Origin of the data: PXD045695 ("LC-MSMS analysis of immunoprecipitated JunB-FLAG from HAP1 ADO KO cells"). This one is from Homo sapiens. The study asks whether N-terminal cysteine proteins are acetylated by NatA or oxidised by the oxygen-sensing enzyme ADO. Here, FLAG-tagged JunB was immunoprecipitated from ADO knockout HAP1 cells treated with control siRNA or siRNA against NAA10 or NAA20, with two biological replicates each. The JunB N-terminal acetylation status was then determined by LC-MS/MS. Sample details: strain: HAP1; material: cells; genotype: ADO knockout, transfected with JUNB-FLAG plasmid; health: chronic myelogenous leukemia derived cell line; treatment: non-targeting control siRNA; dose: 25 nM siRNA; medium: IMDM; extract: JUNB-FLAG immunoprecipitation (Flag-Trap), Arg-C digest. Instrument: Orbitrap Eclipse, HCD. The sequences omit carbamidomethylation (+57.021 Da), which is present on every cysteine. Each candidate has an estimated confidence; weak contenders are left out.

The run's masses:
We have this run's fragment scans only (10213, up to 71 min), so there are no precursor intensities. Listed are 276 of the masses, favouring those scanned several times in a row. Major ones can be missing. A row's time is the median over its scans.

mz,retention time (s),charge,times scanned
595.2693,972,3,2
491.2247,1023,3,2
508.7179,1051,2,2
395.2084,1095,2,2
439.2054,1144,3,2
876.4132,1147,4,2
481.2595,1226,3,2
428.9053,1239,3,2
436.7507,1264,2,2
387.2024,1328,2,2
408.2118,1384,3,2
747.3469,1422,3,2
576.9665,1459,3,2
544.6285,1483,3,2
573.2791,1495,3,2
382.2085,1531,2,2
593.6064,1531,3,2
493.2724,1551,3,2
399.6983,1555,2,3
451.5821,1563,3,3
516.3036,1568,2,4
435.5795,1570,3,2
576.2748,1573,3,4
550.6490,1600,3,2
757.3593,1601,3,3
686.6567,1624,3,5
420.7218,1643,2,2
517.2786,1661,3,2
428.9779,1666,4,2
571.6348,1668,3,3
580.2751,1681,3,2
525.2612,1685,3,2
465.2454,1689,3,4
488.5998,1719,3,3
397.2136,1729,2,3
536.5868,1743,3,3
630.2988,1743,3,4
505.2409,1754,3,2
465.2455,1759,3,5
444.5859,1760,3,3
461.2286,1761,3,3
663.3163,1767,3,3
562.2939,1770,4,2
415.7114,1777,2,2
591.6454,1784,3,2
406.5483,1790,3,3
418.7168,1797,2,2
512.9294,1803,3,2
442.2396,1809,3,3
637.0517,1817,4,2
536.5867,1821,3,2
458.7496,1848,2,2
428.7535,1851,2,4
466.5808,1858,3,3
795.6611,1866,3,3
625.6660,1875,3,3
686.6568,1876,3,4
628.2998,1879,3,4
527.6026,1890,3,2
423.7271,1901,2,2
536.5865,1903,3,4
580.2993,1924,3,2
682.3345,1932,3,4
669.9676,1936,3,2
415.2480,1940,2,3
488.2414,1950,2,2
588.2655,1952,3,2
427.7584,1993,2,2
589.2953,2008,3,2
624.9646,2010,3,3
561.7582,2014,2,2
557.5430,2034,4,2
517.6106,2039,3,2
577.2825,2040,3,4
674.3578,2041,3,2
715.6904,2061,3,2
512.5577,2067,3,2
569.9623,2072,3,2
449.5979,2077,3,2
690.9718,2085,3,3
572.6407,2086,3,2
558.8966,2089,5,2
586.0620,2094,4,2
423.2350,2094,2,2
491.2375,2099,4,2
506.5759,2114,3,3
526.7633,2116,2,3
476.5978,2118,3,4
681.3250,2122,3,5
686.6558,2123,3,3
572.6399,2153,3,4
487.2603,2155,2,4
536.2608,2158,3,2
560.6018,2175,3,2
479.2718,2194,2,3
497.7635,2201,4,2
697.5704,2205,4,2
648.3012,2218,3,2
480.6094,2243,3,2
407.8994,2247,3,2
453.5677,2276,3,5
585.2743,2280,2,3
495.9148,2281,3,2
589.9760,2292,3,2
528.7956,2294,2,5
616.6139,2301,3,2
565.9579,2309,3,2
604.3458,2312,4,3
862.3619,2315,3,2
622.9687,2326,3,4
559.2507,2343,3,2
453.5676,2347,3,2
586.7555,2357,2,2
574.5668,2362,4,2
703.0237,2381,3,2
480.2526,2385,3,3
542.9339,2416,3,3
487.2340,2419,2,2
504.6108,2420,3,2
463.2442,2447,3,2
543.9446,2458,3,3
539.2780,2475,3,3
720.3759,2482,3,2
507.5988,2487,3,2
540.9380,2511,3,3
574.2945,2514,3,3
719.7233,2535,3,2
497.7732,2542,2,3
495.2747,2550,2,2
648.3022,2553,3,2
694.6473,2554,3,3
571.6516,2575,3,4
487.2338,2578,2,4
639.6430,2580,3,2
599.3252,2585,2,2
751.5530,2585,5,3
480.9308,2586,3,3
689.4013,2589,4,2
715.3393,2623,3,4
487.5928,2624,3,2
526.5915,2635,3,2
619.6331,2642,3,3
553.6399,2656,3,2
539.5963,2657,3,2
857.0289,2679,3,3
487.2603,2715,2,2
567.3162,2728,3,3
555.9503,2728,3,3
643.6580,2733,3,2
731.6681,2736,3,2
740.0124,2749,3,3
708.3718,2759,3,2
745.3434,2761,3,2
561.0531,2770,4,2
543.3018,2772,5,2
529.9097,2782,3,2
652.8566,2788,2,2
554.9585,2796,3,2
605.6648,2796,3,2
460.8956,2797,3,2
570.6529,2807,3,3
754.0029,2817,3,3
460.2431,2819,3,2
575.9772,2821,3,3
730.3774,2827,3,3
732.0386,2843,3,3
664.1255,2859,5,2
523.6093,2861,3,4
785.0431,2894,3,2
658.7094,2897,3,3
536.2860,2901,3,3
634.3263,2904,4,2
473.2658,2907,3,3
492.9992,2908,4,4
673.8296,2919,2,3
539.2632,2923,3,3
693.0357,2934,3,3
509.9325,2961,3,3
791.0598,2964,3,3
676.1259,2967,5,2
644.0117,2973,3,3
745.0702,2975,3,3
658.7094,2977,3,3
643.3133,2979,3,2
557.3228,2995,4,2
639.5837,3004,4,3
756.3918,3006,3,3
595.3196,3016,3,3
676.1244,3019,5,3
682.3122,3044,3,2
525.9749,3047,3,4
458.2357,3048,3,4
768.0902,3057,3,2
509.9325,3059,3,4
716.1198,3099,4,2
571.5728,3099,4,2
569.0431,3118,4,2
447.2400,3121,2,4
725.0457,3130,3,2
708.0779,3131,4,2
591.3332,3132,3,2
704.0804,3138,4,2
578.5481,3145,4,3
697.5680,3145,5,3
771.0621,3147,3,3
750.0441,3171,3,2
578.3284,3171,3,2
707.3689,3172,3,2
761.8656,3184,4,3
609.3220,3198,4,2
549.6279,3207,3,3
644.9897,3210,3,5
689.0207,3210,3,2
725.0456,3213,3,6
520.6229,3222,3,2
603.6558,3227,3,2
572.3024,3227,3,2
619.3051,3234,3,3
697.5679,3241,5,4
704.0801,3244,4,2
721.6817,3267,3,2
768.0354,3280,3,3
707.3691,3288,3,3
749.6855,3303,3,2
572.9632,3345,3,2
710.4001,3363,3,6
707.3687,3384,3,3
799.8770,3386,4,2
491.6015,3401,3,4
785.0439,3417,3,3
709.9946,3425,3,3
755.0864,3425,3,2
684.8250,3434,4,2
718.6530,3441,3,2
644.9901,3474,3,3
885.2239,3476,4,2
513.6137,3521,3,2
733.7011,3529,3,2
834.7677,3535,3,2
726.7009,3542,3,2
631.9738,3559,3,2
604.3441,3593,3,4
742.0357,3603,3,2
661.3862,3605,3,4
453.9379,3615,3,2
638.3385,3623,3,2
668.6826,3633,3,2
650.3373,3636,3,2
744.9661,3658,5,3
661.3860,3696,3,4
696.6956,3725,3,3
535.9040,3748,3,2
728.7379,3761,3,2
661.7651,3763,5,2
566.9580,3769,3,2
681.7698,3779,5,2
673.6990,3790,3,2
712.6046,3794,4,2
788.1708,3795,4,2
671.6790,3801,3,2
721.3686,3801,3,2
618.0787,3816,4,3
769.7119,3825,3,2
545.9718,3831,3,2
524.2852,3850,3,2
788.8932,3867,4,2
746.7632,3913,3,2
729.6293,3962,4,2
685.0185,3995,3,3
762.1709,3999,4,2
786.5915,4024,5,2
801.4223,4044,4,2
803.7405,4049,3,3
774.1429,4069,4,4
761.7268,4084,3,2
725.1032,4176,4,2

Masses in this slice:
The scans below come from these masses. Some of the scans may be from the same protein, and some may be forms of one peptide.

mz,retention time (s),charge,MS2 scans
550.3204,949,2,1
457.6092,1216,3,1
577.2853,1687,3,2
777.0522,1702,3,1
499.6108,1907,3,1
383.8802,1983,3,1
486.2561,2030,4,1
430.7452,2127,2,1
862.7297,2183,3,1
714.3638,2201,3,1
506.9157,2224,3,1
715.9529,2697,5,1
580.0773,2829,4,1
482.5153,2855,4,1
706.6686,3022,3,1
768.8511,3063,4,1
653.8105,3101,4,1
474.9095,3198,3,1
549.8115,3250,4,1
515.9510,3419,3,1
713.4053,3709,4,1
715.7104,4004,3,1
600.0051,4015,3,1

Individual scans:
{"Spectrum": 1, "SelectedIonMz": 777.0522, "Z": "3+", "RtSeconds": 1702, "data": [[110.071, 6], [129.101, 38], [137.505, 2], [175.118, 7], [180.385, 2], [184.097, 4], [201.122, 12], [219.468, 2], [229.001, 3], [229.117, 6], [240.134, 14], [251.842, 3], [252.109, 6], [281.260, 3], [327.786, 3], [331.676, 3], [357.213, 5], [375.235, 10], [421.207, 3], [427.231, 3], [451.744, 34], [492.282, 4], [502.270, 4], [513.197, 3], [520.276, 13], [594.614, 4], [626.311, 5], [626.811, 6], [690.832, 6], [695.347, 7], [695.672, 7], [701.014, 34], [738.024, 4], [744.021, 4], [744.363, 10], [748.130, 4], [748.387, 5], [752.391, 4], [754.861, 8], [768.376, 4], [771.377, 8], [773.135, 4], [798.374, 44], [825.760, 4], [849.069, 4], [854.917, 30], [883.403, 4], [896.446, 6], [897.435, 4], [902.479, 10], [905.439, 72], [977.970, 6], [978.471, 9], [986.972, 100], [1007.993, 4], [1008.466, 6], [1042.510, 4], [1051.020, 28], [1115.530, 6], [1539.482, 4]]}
Fragment matches:
| m/z | ion |
|---|---|
| 175.118 | y1 |
| 201.122 | a2 |
| 229.117 | b2 |
| 357.213 | b3 |
| 375.235 | y3 |
| 421.207 | internal EKY |
| 451.744 | y7^2+ |
| 492.282 | a4 |
| 502.270 | b4-H2O |
| 520.276 | b4 |
| 626.311 | y10^2+ |
| 626.811 | y10^2+ isotope |
| 690.832 | y11^2+ |
| 701.014 | y17^3+ |
| 754.861 | y12^2+ |
| 771.377 | parent-NH3^3+ |
| 798.374 | y13^2+ |
| 854.917 | y14^2+ |
| 902.479 | y7 |
| 905.439 | y15^2+ |
| 986.972 | y16^2+ |
| 1042.510 | y17-NH3^2+ |
| 1051.020 | y17^2+ |
| 1115.530 | y18^2+ |
Suggested sequence: VEKYTISQEAYDQRQDTVR, 0.99
Protein: Tubulin-folding cofactor B (TBCB, Q99426)

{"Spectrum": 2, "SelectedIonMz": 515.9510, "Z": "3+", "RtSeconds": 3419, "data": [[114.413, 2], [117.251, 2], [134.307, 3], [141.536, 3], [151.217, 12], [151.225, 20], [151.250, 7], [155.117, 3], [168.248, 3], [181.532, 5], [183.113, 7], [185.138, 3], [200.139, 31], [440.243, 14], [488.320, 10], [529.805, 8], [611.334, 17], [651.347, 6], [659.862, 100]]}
Fragment matches:
| m/z | ion |
|---|---|
| 200.139 | a2 |
| 440.243 | y11^3+ |
| 488.320 | y4 |
| 529.805 | y9^2+ |
| 611.334 | y10^2+ |
| 651.347 | y11-NH3^2+ |
| 659.862 | y11^2+ |
Suggested sequence: NLPYGRLEDILSR, 0.90
Protein: E3 ubiquitin-protein ligase HECTD1 (HECTD1, Q9ULT8)

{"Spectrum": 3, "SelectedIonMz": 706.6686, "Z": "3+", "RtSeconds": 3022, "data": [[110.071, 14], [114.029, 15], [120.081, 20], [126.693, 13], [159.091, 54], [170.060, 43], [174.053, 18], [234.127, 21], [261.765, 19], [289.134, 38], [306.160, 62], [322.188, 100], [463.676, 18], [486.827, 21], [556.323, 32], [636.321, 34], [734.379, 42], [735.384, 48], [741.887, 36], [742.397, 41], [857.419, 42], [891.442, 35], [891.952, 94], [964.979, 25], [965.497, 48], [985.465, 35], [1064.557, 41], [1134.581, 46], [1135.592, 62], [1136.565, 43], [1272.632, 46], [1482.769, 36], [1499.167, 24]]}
Fragment matches: none
Suggested sequence: none found

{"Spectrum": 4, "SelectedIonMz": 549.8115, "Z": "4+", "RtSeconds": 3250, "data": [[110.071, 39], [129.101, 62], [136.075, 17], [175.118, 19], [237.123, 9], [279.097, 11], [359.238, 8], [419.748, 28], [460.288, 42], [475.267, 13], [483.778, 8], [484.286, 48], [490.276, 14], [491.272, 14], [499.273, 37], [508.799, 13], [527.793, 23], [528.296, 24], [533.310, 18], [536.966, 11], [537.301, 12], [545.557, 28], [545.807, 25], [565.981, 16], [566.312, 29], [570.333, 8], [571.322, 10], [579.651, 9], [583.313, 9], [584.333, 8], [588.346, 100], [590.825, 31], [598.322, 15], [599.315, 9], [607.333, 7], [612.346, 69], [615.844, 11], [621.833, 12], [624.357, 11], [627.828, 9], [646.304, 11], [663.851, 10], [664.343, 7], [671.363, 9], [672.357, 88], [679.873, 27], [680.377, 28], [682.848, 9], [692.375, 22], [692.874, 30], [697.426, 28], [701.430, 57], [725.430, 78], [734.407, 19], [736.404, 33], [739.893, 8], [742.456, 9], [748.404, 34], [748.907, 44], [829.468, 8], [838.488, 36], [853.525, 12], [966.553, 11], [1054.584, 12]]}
Fragment matches:
| m/z | ion |
|---|---|
| 110.071 | immonium H |
| 136.075 | immonium Y |
| 175.118 | y1 |
| 279.097 | internal YD |
| 359.238 | y3 |
| 419.748 | y7^2+ |
| 460.288 | y4 |
| 475.267 | y8-NH3^2+ |
| 483.778 | y8^2+ |
| 484.286 | b4 |
| 491.272 | y12^3+ |
| 499.273 | b12^3+ |
| 508.799 | b8^2+ |
| 533.310 | y9^2+ |
| 536.966 | b13^3+ |
| 537.301 | b13^3+ isotope |
| 545.557 | parent-NH3^4+ |
| 545.807 | parent-NH3^4+ isotope |
| 566.312 | b9^2+ |
| 570.333 | y5-H2O |
| 571.322 | y5-NH3 |
| 579.651 | b14^3+ |
| 588.346 | y5 |
| 590.825 | y10^2+ |
| 607.333 | b10-NH3^2+ |
| 612.346 | b5 |
| 615.844 | b10^2+ |
| 671.363 | b11-NH3^2+ |
| 672.357 | y11^2+ |
| 679.873 | b11^2+ |
| 680.377 | b11^2+ isotope |
| 701.430 | y6 |
| 725.430 | b6 |
| 736.404 | y12^2+ |
| 739.893 | b12-NH3^2+ |
| 748.404 | b12^2+ |
| 748.907 | b12^2+ isotope |
| 838.488 | y7 |
| 853.525 | b7 |
| 966.553 | y8 |
Suggested sequence: LRVDQLKYDVQHLQTALR, 0.99
Protein: Golgi SNAP receptor complex member 2 (GOSR2, O14653)

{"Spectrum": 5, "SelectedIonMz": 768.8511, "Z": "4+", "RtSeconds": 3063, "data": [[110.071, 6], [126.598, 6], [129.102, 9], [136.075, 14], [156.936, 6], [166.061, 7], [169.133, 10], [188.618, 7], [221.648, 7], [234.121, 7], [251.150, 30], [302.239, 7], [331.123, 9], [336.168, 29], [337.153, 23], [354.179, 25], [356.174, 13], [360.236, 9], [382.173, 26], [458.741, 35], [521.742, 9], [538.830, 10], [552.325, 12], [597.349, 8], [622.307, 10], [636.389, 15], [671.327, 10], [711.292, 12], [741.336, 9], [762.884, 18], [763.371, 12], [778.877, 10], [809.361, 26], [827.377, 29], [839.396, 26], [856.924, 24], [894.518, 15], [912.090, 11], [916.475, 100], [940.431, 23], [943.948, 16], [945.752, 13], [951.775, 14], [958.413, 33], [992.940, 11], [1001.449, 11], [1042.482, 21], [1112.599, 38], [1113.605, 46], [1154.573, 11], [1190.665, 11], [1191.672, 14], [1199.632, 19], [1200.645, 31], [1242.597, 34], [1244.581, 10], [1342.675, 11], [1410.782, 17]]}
Fragment matches:
| m/z | ion |
|---|---|
| 110.071 | immonium H |
| 136.075 | immonium Y |
| 331.123 | internal DTN |
| 356.174 | b3 |
| 360.236 | y3 |
| 521.742 | y8^2+ |
| 636.389 | y5 |
| 671.327 | y11^2+ |
| 778.877 | y13^2+ |
| 809.361 | b8-H2O |
| 827.377 | b8 |
| 943.948 | y16^2+ |
| 958.413 | b9 |
| 992.940 | y17-NH3^2+ |
| 1001.449 | y17^2+ |
| 1042.482 | y8 |
| 1242.597 | y10 |
Suggested sequence: FAHPADSTMIDTNDNTVTVCMDYIKGR, 0.90
Protein: Muscleblind-like protein 1 (MBNL1, Q9NR56)
Probably mixed in: LHCLKLQPLSPVPSDIEISR (3+), giving b2 251.150, y8 916.475, y10 1112.599, b10 1190.665, y11 1199.632

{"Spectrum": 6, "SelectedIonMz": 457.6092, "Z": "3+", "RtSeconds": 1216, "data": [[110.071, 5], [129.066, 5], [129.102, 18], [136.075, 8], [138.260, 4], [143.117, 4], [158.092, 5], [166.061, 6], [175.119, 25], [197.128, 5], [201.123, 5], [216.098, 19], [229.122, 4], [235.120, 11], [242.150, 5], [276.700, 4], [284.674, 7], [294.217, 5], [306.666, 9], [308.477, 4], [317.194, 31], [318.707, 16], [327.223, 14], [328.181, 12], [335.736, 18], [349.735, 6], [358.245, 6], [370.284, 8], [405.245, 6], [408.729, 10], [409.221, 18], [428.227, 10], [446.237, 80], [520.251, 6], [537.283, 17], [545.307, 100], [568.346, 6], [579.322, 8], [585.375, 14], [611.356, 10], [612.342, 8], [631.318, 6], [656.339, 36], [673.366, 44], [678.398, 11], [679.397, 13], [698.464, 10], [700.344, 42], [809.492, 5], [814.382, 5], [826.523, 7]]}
Fragment matches:
| m/z | ion |
|---|---|
| 129.102 | b2^2+ |
| 158.092 | y1-NH3 |
| 175.119 | y1 |
| 201.123 | internal LS |
| 216.098 | internal SQ |
| 242.150 | internal QL |
| 284.674 | b5-NH3^2+ |
| 317.194 | y3 |
| 328.181 | y6-H2O^2+ |
| 349.735 | b6^2+ |
| 370.284 | b3 |
| 405.245 | b7-NH3^2+ |
| 428.227 | y4-H2O |
| 446.237 | y4 |
| 545.307 | y5 |
| 568.346 | b5-NH3 |
| 585.375 | b5 |
| 656.339 | y6-NH3 |
| 673.366 | y6 |
| 698.464 | b6 |
| 809.492 | b7-NH3 |
| 826.523 | b7 |
Suggested sequence: KKLSQLQVEAAR, 0.99
Protein: RNA-binding protein 27 (RBM27, Q9P2N5)

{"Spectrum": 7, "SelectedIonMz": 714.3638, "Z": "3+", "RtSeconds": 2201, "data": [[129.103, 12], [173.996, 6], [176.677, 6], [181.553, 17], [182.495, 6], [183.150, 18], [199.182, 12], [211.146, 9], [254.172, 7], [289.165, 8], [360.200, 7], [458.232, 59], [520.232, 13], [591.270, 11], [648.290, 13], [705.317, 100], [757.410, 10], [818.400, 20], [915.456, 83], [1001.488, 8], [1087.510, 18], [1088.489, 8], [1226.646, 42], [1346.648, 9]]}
Fragment matches:
| m/z | ion |
|---|---|
| 183.150 | internal PL-CO |
| 199.182 | a2 |
| 211.146 | internal PL |
| 289.165 | y3 |
| 360.200 | y4 |
| 458.232 | y10^2+ |
| 520.232 | y5 |
| 591.270 | y6 |
| 648.290 | y7 |
| 705.317 | y8 |
| 818.400 | y9 |
| 915.456 | y10 |
| 1087.510 | y12 |
| 1226.646 | b14 |
Suggested sequence: LIKVESAAGGGAGDPLGGACAGGR, 0.90
Protein: SH2 domain-containing adapter protein B (SHB, Q15464)

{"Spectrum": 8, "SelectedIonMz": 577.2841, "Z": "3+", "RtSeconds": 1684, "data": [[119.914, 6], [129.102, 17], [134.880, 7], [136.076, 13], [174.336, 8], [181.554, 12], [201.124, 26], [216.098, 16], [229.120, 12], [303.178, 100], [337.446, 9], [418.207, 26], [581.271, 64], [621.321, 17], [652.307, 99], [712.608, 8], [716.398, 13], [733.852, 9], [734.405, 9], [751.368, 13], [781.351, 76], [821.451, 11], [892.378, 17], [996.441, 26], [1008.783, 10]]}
Compared with scan 1, this peptide measures about 599.30 Da lighter. The peaks in common include that scan's b2. Moved by the same mass, divided by the ion's charge: scan 1's y7 to 303.178 (y2 here), y17^2+ to 751.368 (y12^2+ here).
Fragment matches:
| m/z | ion |
|---|---|
| 136.076 | immonium Y |
| 201.124 | a2 |
| 216.098 | internal SQ |
| 229.120 | b2 |
| 303.178 | y2 |
| 418.207 | y3 |
| 581.271 | y4 |
| 621.321 | b5 |
| 652.307 | y5 |
| 716.398 | b6-H2O |
| 734.405 | b6 |
| 751.368 | y12^2+ |
| 781.351 | y6 |
| 821.451 | b7 |
| 892.378 | y7-NH3 |
| 996.441 | y8 |
Suggested sequence: VEKYTISQEAYDQR, 0.99
Protein: Tubulin-folding cofactor B (TBCB, Q99426)

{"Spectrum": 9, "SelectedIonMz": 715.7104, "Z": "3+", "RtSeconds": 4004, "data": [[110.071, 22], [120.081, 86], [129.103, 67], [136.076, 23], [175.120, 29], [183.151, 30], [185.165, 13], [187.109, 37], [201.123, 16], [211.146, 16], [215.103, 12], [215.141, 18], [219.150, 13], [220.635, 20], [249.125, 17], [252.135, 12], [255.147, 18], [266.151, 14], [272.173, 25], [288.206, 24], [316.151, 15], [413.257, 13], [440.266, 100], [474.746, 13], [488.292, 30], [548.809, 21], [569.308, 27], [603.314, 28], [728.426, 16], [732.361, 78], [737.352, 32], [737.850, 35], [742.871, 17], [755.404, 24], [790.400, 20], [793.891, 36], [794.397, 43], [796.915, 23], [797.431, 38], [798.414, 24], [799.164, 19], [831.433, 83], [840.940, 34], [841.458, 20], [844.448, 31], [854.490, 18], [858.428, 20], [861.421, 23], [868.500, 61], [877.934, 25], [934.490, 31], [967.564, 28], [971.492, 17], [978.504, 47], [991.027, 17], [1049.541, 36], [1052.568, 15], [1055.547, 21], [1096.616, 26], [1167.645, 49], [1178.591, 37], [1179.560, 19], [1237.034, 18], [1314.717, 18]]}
Fragment matches:
| m/z | ion |
|---|---|
| 120.081 | immonium F |
| 175.120 | y1 |
| 215.141 | a2 |
| 288.206 | y2 |
| 488.292 | y4 |
| 548.809 | b9^2+ |
| 603.314 | y5 |
| 732.361 | y6 |
| 755.404 | b6 |
| 831.433 | y7 |
| 868.500 | b7 |
| 967.564 | b8 |
| 978.504 | y8 |
| 1049.541 | y9 |
| 1096.616 | b9 |
| 1167.645 | b10 |
| 1178.591 | y10 |
| 1314.717 | b11 |
Suggested sequence: IEERLNLVEAFVEDAELR, 0.99
Protein: DNA mismatch repair protein Msh2 (MSH2, P43246)

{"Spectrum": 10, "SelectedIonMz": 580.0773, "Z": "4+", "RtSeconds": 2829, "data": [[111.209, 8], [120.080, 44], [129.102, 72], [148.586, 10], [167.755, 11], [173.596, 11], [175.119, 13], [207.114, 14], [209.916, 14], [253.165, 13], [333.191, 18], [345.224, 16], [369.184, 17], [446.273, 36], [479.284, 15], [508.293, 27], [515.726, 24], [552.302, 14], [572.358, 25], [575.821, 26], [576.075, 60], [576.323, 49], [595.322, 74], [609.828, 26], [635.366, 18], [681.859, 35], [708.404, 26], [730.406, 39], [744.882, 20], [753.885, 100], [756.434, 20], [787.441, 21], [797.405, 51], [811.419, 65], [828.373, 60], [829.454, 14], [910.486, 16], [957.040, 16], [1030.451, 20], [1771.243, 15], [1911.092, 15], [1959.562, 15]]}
Fragment matches:
| m/z | ion |
|---|---|
| 175.119 | y1 |
| 479.284 | y8^2+ |
| 572.358 | y5 |
| 575.821 | parent-NH3^4+ |
| 576.075 | parent-NH3^4+ isotope |
| 576.323 | parent-NH3^4+ 2nd isotope |
| 635.366 | y11^2+ |
| 730.406 | y19^3+ |
| 756.434 | y13^2+ |
| 829.454 | y7 |
| 1911.092 | y17 |
Suggested sequence: KYDASLKELAQLKEQGLLNR, 0.90
Protein: Golgin subfamily B member 1 (GOLGB1, Q14789)

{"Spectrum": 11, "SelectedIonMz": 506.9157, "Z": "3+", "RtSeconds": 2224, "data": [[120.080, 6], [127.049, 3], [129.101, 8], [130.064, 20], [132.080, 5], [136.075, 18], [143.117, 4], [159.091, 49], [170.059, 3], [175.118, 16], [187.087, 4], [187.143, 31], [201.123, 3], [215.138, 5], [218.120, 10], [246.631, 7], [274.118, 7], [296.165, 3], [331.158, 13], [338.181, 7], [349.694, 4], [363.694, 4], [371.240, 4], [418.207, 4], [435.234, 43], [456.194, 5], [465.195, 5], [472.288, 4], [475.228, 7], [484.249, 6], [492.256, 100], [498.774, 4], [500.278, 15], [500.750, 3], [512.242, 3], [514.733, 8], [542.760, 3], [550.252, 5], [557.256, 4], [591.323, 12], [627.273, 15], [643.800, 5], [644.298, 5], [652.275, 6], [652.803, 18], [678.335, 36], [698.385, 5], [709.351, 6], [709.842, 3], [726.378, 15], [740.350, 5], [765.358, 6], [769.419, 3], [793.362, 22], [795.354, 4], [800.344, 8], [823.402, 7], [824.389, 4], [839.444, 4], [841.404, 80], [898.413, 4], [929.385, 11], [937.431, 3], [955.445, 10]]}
Fragment matches:
| m/z | ion |
|---|---|
| 136.075 | immonium Y |
| 159.091 | immonium W |
| 175.118 | y1 |
| 187.143 | a2 |
| 215.138 | b2 |
| 218.120 | y3^2+ |
| 246.631 | y4^2+ |
| 331.158 | y5-NH3^2+ |
| 338.181 | y2 |
| 363.694 | b6^2+ |
| 371.240 | b3 |
| 418.207 | y3-NH3 |
| 435.234 | y3 |
| 472.288 | a4 |
| 475.228 | y4-NH3 |
| 492.256 | y4 |
| 500.278 | b4 |
| 512.242 | internal REPE |
| 542.760 | b9^2+ |
| 643.800 | y10-H2O^2+ |
| 644.298 | y10-NH3^2+ |
| 652.803 | y10^2+ |
| 678.335 | y5 |
| 698.385 | a6 |
| 709.351 | y11^2+ |
| 726.378 | b6 |
| 793.362 | y6 |
| 823.402 | b7-H2O |
| 824.389 | b7-NH3 |
| 841.404 | b7 |
Suggested sequence: TIREPEDWGPYR, 0.99
Protein: Spermatogenesis-associated protein 33 (SPATA33, Q96N06)

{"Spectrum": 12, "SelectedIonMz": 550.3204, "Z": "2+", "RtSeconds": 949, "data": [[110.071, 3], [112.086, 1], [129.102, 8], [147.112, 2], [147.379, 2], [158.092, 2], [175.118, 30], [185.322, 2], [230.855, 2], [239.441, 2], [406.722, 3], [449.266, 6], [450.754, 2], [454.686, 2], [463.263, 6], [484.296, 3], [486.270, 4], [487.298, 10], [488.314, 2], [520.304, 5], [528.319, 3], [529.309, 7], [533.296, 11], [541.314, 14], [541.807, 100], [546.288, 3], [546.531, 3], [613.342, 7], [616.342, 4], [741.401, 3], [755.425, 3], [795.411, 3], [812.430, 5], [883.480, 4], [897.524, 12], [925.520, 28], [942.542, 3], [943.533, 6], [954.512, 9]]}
Fragment matches:
| m/z | ion |
|---|---|
| 112.086 | immonium R-NH3 |
| 158.092 | y1-NH3 |
| 175.118 | y1 |
| 406.722 | b7^2+ |
| 450.754 | y7^2+ |
| 463.263 | b8^2+ |
| 484.296 | b4 |
| 486.270 | y8^2+ |
| 487.298 | y4 |
| 541.314 | parent-H2O^2+ |
| 541.807 | parent-NH3^2+ |
| 613.342 | b5 |
| 616.342 | y5 |
| 741.401 | b6 |
| 755.425 | y6-NH3 |
| 795.411 | b7-NH3 |
| 812.430 | b7 |
| 883.480 | y7-NH3 |
| 897.524 | a8 |
| 925.520 | b8 |
| 954.512 | y8-NH3 |
Suggested sequence: KAQREQAIR, 0.99
Protein: Large ribosomal subunit protein eL24 (RPL24, P83731)

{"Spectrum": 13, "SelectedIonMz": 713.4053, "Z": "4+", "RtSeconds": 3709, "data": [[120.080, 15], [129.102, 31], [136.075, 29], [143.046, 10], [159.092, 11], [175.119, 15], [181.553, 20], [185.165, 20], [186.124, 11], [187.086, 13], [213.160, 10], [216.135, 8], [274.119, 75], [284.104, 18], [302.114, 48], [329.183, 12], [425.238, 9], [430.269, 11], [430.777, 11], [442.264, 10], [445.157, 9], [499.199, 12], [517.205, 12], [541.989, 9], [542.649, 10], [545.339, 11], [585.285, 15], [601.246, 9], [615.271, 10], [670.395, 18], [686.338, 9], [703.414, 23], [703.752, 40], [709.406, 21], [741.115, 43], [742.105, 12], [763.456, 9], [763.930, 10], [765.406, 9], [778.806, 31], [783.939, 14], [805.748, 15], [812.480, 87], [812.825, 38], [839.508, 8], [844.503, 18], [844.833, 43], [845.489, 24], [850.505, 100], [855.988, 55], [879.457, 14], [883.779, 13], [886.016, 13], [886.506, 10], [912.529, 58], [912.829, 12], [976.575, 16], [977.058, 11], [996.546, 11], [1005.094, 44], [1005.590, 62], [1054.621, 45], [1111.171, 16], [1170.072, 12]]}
Fragment matches:
| m/z | ion |
|---|---|
| 159.092 | immonium W |
| 175.119 | y1 |
| 185.165 | internal IV-CO |
| 186.124 | internal GK |
| 213.160 | internal IV |
| 216.135 | internal SK |
| 274.119 | a2 |
| 284.104 | b2-H2O |
| 302.114 | b2 |
| 329.183 | internal NTL |
| 430.269 | y7^2+ |
| 442.264 | internal NTLI |
| 499.199 | b4-H2O |
| 517.205 | b4 |
| 541.989 | y13^3+ |
| 545.339 | y4 |
| 670.395 | y17^3+ |
| 703.414 | y18^3+ |
| 703.752 | y18^3+ isotope |
| 741.115 | y19^3+ |
| 763.930 | y12^2+ |
| 765.406 | internal PWIRPD |
| 778.806 | y20^3+ |
| 812.480 | y13^2+ |
| 850.505 | y22^3+ |
| 855.988 | y14^2+ |
| 912.529 | y15^2+ |
| 976.575 | y16^2+ |
| 996.546 | b17^2+ |
| 1005.094 | y17^2+ |
| 1005.590 | y17^2+ isotope |
| 1054.621 | y18^2+ |
| 1111.171 | y19^2+ |
Suggested sequence: DWNTLIVGKLSPWIRPDSKVEKIR, 0.99
Protein: Protein arginine N-methyltransferase 5 (PRMT5, O14744)

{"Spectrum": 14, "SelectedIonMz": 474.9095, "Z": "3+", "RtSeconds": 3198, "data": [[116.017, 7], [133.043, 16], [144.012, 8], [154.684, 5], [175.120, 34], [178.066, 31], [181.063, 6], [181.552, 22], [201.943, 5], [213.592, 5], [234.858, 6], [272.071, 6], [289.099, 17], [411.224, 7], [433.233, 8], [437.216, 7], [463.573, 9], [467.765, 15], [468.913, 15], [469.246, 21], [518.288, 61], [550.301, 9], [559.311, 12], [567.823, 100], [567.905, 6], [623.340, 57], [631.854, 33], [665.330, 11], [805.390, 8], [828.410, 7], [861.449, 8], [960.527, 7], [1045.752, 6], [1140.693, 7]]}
Fragment matches:
| m/z | ion |
|---|---|
| 133.043 | a1 |
| 175.120 | y1 |
| 272.071 | b2-NH3 |
| 289.099 | b2 |
| 411.224 | y6^2+ |
| 437.216 | y3 |
| 467.765 | y7^2+ |
| 468.913 | parent-H2O^3+ |
| 469.246 | parent-NH3^3+ |
| 518.288 | y8^2+ |
| 550.301 | y4 |
| 559.311 | y9-NH3^2+ |
| 567.823 | y9^2+ |
| 623.340 | y10-NH3^2+ |
| 631.854 | y10^2+ |
| 665.330 | y5 |
Suggested sequence: CQVTLRDLFDR, 0.99
Protein: Prolactin (PRL, P01236)

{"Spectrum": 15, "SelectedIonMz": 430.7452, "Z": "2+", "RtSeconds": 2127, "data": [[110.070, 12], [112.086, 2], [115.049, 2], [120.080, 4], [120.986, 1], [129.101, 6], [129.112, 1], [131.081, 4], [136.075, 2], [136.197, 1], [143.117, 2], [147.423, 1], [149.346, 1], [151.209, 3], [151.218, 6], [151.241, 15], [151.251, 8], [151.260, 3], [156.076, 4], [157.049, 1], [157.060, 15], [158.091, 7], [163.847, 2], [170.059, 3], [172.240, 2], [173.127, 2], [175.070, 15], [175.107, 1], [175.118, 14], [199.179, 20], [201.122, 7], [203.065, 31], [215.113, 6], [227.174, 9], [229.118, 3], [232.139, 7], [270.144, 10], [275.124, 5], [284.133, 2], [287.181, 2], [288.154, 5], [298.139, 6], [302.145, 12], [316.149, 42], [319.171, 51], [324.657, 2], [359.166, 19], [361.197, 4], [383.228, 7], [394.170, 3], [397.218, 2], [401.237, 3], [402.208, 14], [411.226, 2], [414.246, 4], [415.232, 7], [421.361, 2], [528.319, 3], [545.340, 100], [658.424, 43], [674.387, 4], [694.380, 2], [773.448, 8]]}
Fragment matches:
| m/z | ion |
|---|---|
| 112.086 | immonium R-NH3 |
| 129.112 | immonium R |
| 158.091 | y1-NH3 |
| 173.127 | internal LS-CO |
| 175.070 | a2 |
| 175.118 | y1 |
| 199.179 | internal LL-CO |
| 201.122 | internal LS |
| 203.065 | b2 |
| 215.113 | y2-NH3 |
| 227.174 | internal LL |
| 229.118 | internal DL |
| 232.139 | y2 |
| 288.154 | a3 |
| 298.139 | b3-H2O |
| 302.145 | y3-NH3 |
| 316.149 | b3 |
| 319.171 | y3 |
| 411.226 | b4-H2O |
| 414.246 | y4-H2O |
| 415.232 | y4-NH3 |
| 545.340 | y5 |
| 658.424 | y6 |
| 773.448 | y7 |
Suggested sequence: SDLLLSGR, 0.99
Protein: Protein arginine N-methyltransferase 5 (PRMT5, O14744)

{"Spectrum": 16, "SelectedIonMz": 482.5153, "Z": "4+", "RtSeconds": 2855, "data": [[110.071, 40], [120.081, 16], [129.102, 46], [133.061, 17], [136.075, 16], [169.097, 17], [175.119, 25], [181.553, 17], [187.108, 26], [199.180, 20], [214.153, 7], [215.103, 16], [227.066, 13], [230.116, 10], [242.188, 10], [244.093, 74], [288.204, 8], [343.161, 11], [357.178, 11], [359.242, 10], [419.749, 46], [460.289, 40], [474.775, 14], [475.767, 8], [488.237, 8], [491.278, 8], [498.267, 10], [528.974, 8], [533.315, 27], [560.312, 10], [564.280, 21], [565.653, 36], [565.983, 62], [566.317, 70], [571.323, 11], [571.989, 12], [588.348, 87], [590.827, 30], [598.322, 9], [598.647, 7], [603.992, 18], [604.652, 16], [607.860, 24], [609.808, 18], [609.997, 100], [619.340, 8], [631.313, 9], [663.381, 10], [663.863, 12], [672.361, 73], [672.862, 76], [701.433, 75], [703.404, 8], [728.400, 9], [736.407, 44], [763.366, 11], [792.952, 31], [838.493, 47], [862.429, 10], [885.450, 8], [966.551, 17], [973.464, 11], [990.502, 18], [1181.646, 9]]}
Relative to scan 4, this peptide measures about 269.18 Da lighter. Recurring here: scan 4's y7, y7^2+, y8, y9^2+, y10^2+, y11^2+, y12^2+ and y12^3+. Shifted by that mass: that scan's b4 to 215.103 (b2 here), b5 to 343.161 (b3 here).
Fragment matches:
| m/z | ion |
|---|---|
| 110.071 | immonium H |
| 136.075 | immonium Y |
| 175.119 | y1 |
| 187.108 | a2 |
| 215.103 | b2 |
| 230.116 | internal QT |
| 242.188 | internal LK |
| 244.093 | internal DQ |
| 288.204 | y2 |
| 343.161 | b3 |
| 357.178 | internal DQL |
| 359.242 | y3 |
| 419.749 | y7^2+ |
| 460.289 | y4 |
| 474.775 | y8-H2O^2+ |
| 491.278 | y12^3+ |
| 528.974 | y13^3+ |
| 533.315 | y9^2+ |
| 571.323 | y5-NH3 |
| 588.348 | y5 |
| 590.827 | y10^2+ |
| 609.997 | y15^3+ |
| 672.361 | y11^2+ |
| 672.862 | y11^2+ isotope |
| 701.433 | y6 |
| 736.407 | y12^2+ |
| 792.952 | y13^2+ |
| 838.493 | y7 |
| 862.429 | b7 |
| 966.551 | y8 |
Suggested sequence: VDQLKYDVQHLQTALR, 0.99
Protein: Golgi SNAP receptor complex member 2 (GOSR2, O14653)

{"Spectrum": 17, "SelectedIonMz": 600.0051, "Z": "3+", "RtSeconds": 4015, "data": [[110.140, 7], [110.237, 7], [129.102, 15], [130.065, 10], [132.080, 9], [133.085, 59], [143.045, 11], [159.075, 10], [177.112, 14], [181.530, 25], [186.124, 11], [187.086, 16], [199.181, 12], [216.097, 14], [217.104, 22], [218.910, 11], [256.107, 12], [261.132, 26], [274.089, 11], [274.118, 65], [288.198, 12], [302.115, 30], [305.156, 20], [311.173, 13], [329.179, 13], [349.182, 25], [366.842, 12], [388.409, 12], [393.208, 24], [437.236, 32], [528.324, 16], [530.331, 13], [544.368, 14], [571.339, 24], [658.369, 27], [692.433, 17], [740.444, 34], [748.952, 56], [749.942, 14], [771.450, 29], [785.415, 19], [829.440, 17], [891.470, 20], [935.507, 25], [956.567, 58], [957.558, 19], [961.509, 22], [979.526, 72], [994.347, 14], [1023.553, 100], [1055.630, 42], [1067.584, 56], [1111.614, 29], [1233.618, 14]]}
Fragment matches:
| m/z | ion |
|---|---|
| 274.118 | a2 |
| 288.198 | y2 |
| 302.115 | b2 |
| 311.173 | internal NTL-H2O |
| 329.179 | internal NTL |
| 528.324 | y9^2+ |
| 571.339 | y4 |
| 658.369 | y5 |
| 740.444 | y13-NH3^2+ |
| 748.952 | y13^2+ |
| 771.450 | y6 |
| 956.567 | y8 |
| 1055.630 | y9 |
Suggested sequence: DWNTLIVGKLSPWIR, 0.99
Protein: Protein arginine N-methyltransferase 5 (PRMT5, O14744)

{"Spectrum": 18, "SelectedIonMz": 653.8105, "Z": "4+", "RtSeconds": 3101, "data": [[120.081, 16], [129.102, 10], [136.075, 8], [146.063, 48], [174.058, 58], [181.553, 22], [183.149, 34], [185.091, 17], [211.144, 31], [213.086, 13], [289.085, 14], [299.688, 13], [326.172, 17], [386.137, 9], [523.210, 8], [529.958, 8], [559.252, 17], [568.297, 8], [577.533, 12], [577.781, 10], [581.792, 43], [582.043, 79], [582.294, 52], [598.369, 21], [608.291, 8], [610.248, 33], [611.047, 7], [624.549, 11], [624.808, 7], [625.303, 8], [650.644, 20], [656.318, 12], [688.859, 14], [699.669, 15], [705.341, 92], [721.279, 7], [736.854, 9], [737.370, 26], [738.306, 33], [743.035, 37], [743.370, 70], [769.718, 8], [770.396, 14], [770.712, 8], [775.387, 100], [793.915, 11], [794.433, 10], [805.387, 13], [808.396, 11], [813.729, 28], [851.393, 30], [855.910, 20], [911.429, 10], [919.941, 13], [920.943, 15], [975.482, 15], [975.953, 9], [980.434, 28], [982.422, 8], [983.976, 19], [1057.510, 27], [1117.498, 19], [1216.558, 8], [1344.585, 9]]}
Fragment matches:
| m/z | ion |
|---|---|
| 120.081 | immonium F |
| 146.063 | a1 |
| 174.058 | b1 |
| 183.149 | internal PL-CO |
| 185.091 | internal DP-CO |
| 211.144 | internal PL |
| 213.086 | internal DP |
| 289.085 | b2 |
| 326.172 | internal DPL |
| 386.137 | b3 |
| 523.210 | y4 |
| 559.252 | y9^2+ |
| 581.792 | y19^4+ |
| 582.043 | y19^4+ isotope |
| 582.294 | y19^4+ 2nd isotope |
| 610.248 | y5 |
| 656.318 | y16^3+ |
| 705.341 | y17^3+ |
| 721.279 | y6-NH3 |
| 736.854 | y12^2+ |
| 738.306 | y6 |
| 743.035 | y18^3+ |
| 743.370 | y18^3+ isotope |
| 775.387 | y19^3+ |
| 805.387 | y13^2+ |
| 808.396 | b13-NH3^2+ |
| 813.729 | y20^3+ |
| 851.393 | y7 |
| 855.910 | y14^2+ |
| 911.429 | y15-NH3^2+ |
| 919.941 | y15^2+ |
| 980.434 | y8 |
| 983.976 | y16^2+ |
| 1057.510 | y17^2+ |
| 1117.498 | y9 |
| 1216.558 | y10 |
Suggested sequence: [Acetyl]-MDPLFQQTHKQVHEIQSCMGR, 0.99
Protein: Golgi SNAP receptor complex member 2 (GOSR2, O14653)

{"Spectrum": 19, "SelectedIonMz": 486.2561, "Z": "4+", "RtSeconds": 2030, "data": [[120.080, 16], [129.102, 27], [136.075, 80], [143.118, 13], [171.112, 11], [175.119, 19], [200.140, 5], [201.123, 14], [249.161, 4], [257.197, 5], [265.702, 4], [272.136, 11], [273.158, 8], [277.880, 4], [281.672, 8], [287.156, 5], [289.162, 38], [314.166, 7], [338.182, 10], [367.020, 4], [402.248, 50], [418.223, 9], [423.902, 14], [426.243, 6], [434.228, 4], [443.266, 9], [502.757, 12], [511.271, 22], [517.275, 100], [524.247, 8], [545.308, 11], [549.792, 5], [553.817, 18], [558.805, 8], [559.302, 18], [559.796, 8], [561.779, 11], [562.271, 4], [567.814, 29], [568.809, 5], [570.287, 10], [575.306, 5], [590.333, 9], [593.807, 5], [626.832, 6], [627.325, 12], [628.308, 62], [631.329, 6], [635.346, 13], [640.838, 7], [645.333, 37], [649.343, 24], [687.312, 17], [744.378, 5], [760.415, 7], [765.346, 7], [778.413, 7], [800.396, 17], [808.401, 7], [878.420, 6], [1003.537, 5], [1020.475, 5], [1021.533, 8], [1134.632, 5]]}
Fragment matches:
| m/z | ion |
|---|---|
| 120.080 | immonium F |
| 129.102 | b2^2+ |
| 136.075 | immonium Y |
| 175.119 | y1 |
| 200.140 | internal KA |
| 257.197 | b2 |
| 272.136 | y2-NH3 |
| 287.156 | b5-NH3^2+ |
| 289.162 | y2 |
| 314.166 | y5-H2O^2+ |
| 402.248 | y3 |
| 426.243 | b4-NH3 |
| 443.266 | b4 |
| 502.757 | b9-NH3^2+ |
| 511.271 | b9^2+ |
| 517.275 | y4 |
| 558.805 | b10-H2O^2+ |
| 559.302 | b10-NH3^2+ |
| 567.814 | b10^2+ |
| 590.333 | b5 |
| 627.325 | y5-H2O |
| 628.308 | y5-NH3 |
| 640.838 | b11-NH3^2+ |
| 645.333 | y5 |
| 649.343 | b11^2+ |
| 778.413 | b7 |
| 808.401 | y6 |
| 1003.537 | b9-H2O |
| 1021.533 | b9 |
| 1134.632 | b10 |
Suggested sequence: KKADFSTKDIYQDLNR, 0.99
Protein: DNA mismatch repair protein Msh2 (MSH2, P43246)

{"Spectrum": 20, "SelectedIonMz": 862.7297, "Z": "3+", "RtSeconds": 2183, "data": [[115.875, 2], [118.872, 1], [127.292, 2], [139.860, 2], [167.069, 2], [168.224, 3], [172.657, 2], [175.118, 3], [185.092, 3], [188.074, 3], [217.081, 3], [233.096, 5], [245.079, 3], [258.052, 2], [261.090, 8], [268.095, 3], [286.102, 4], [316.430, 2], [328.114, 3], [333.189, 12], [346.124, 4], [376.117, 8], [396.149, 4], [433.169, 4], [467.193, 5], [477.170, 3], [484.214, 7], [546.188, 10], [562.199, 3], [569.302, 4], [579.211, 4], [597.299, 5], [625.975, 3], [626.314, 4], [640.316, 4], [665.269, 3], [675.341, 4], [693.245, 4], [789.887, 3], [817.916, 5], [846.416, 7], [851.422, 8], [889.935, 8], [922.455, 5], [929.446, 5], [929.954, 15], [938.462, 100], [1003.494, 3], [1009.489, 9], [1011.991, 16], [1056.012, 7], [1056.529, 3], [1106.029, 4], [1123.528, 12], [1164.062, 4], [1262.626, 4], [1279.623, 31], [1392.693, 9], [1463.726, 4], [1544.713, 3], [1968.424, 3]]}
Fragment matches:
| m/z | ion |
|---|---|
| 175.118 | y1 |
| 185.092 | internal PS |
| 217.081 | internal DT |
| 233.096 | a2 |
| 245.079 | internal ED |
| 261.090 | b2 |
| 328.114 | internal EDT-H2O |
| 333.189 | y3 |
| 346.124 | internal EDT |
| 376.117 | b3 |
| 477.170 | b4 |
| 484.214 | internal PSGGNA |
| 546.188 | b5-H2O |
| 640.316 | y13^2+ |
| 693.245 | b6-H2O |
| 817.916 | y17^2+ |
| 846.416 | y18^2+ |
| 851.422 | y8 |
| 889.935 | y19^2+ |
| 922.455 | y9 |
| 929.446 | y20-H2O^2+ |
| 929.954 | y20-NH3^2+ |
| 938.462 | y20^2+ |
| 1003.494 | y21-NH3^2+ |
| 1009.489 | y10 |
| 1011.991 | y21^2+ |
| 1106.029 | y23^2+ |
| 1123.528 | y11 |
| 1279.623 | y13 |
| 1392.693 | y14 |
| 1463.726 | y15 |
Suggested sequence: MEDTSFPSGGNAIGVNSASSKTDTGR, 0.99
Protein: Protein enabled homolog (ENAH, Q8N8S7)

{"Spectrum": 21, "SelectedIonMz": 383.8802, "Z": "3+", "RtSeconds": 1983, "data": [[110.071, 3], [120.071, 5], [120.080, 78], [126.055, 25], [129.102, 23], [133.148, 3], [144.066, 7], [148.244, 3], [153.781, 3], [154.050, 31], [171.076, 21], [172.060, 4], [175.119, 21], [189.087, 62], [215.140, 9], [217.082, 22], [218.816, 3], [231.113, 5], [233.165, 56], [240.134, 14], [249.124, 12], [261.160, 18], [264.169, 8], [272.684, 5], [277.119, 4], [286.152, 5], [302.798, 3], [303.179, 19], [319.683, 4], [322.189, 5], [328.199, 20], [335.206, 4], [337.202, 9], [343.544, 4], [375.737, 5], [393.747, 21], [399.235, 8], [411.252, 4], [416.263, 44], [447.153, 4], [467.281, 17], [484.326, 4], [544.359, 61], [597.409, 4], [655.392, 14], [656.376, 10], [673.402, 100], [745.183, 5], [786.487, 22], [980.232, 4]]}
Fragment matches:
| m/z | ion |
|---|---|
| 120.080 | immonium F |
| 175.119 | y1 |
| 189.087 | a2 |
| 217.082 | b2 |
| 233.165 | internal FL-CO |
| 249.124 | internal EF-CO |
| 261.160 | internal FL |
| 264.169 | y4-NH3^2+ |
| 272.684 | y4^2+ |
| 277.119 | internal EF |
| 286.152 | y2-NH3 |
| 303.179 | y2 |
| 328.199 | y5-H2O^2+ |
| 337.202 | y5^2+ |
| 393.747 | y6^2+ |
| 399.235 | y3-NH3 |
| 416.263 | y3 |
| 467.281 | y7^2+ |
| 544.359 | y4 |
| 655.392 | y5-H2O |
| 656.376 | y5-NH3 |
| 673.402 | y5 |
| 786.487 | y6 |
Suggested sequence: SEFLEKLQR, 0.99
Protein: E3 ubiquitin-protein ligase HECTD1 (HECTD1, Q9ULT8)

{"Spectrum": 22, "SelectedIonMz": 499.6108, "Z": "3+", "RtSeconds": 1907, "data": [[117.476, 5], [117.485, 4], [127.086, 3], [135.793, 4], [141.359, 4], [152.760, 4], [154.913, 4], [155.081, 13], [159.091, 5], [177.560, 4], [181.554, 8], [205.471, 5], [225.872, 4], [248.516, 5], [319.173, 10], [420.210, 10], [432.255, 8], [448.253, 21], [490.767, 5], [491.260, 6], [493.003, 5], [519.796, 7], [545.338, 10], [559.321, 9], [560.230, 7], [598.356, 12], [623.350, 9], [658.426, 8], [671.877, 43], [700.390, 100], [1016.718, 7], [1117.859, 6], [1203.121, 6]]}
Against scan 15, this peptide measures about 636.33 Da heavier. Shared peaks include that scan's y3, y5 and y6.
Fragment matches:
| m/z | ion |
|---|---|
| 127.086 | a2 |
| 155.081 | b2 |
| 319.173 | y3 |
| 420.210 | b8^2+ |
| 432.255 | y4 |
| 448.253 | y12^3+ |
| 545.338 | y5 |
| 559.321 | y10^2+ |
| 623.350 | y11^2+ |
| 658.426 | y6 |
| 671.877 | y12^2+ |
| 700.390 | y13^2+ |
Suggested sequence: PGPQTRSDLLLSGR, 0.99
Protein: Protein arginine N-methyltransferase 5 (PRMT5, O14744)

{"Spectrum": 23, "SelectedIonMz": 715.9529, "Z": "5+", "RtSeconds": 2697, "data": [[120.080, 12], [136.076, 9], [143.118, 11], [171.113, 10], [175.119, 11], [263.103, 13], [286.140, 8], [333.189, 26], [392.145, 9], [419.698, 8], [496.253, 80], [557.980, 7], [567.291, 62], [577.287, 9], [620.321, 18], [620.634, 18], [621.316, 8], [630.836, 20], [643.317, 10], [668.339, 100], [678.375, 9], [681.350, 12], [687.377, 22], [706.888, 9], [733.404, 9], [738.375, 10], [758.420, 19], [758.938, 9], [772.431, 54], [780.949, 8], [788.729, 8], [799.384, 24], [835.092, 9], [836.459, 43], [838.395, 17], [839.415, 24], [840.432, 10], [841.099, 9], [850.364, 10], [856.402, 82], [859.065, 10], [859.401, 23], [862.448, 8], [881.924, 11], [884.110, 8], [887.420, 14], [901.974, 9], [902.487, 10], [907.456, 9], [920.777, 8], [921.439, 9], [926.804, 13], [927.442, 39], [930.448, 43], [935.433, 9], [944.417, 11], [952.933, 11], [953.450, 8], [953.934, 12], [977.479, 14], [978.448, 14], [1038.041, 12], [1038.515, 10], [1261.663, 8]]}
Fragment matches:
| m/z | ion |
|---|---|
| 120.080 | immonium F |
| 136.076 | immonium Y |
| 143.118 | internal IG-CO |
| 171.113 | internal IG |
| 175.119 | y1 |
| 263.103 | b2 |
| 333.189 | y3 |
| 392.145 | b3 |
| 419.698 | y8-H2O^2+ |
| 496.253 | y4 |
| 557.980 | b16^3+ |
| 567.291 | y5 |
| 630.836 | b12^2+ |
| 668.339 | y6 |
| 678.375 | b13-H2O^2+ |
| 687.377 | b13^2+ |
| 706.888 | b14-H2O^2+ |
| 772.431 | b15^2+ |
| 799.384 | y7 |
| 836.459 | b16^2+ |
| 838.395 | y8-H2O |
| 841.099 | b24^3+ |
| 856.402 | y8 |
| 887.420 | y17^2+ |
| 901.974 | b17^2+ |
| 907.456 | b26^3+ |
| 927.442 | y9 |
| 944.417 | y18-NH3^2+ |
| 952.933 | y18^2+ |
| 1038.041 | b20^2+ |
Suggested sequence: FDEGKLKAGQSVIGLQMGTNKCASQAGMTAYGTR, 0.99
Protein: Calponin-3 (CNN3, Q15417)

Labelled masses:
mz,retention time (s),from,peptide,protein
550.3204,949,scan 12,KAQREQAIR,RPL24
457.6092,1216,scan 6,KKLSQLQVEAAR,RBM27
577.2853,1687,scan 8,VEKYTISQEAYDQR,TBCB
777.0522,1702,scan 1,VEKYTISQEAYDQRQDTVR,TBCB
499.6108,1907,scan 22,PGPQTRSDLLLSGR,PRMT5
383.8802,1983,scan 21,SEFLEKLQR,HECTD1
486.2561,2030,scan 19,KKADFSTKDIYQDLNR,MSH2
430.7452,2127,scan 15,SDLLLSGR,PRMT5
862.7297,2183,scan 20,MEDTSFPSGGNAIGVNSASSKTDTGR,ENAH
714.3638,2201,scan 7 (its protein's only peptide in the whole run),LIKVESAAGGGAGDPLGGACAGGR,SHB (rests on one peptide)
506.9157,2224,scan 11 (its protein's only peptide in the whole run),TIREPEDWGPYR,SPATA33 (rests on one peptide)
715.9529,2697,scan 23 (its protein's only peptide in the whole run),FDEGKLKAGQSVIGLQMGTNKCASQAGMTAYGTR,CNN3 (rests on one peptide)
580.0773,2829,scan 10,KYDASLKELAQLKEQGLLNR,GOLGB1
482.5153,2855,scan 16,VDQLKYDVQHLQTALR,GOSR2
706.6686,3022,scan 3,not assigned,-
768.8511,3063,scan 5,FAHPADSTMIDTNDNTVTVCMDYIKGR,MBNL1
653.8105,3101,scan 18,[Acetyl]-MDPLFQQTHKQVHEIQSCMGR,GOSR2
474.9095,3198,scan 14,CQVTLRDLFDR,PRL
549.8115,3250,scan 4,LRVDQLKYDVQHLQTALR,GOSR2
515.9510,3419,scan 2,NLPYGRLEDILSR,HECTD1
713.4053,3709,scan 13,DWNTLIVGKLSPWIRPDSKVEKIR,PRMT5
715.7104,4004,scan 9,IEERLNLVEAFVEDAELR,MSH2
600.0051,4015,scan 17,DWNTLIVGKLSPWIR,PRMT5

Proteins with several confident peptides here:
- Scans 1 and 8: 2 peptides of Tubulin-folding cofactor B (TBCB, Q99426). These scans cover residues 104-122 of its 244 residues.
- Scans 2 and 21: 2 peptides of E3 ubiquitin-protein ligase HECTD1 (HECTD1, Q9ULT8). These scans cover residues 722-730 and 1108-1120 of its 2610 residues.
- Scans 4, 16 and 18: 3 peptides of Golgi SNAP receptor complex member 2 (GOSR2, O14653). These scans cover residues 1-21 and 68-85 of its 212 residues.
- Scans 9 and 19: 2 peptides of DNA mismatch repair protein Msh2 (MSH2, P43246). These scans cover residues 228-243 and 356-373 of its 934 residues.
- Scans 13, 15, 17 and 22: 4 peptides of Protein arginine N-methyltransferase 5 (PRMT5, O14744). These scans cover residues 63-100 of its 637 residues.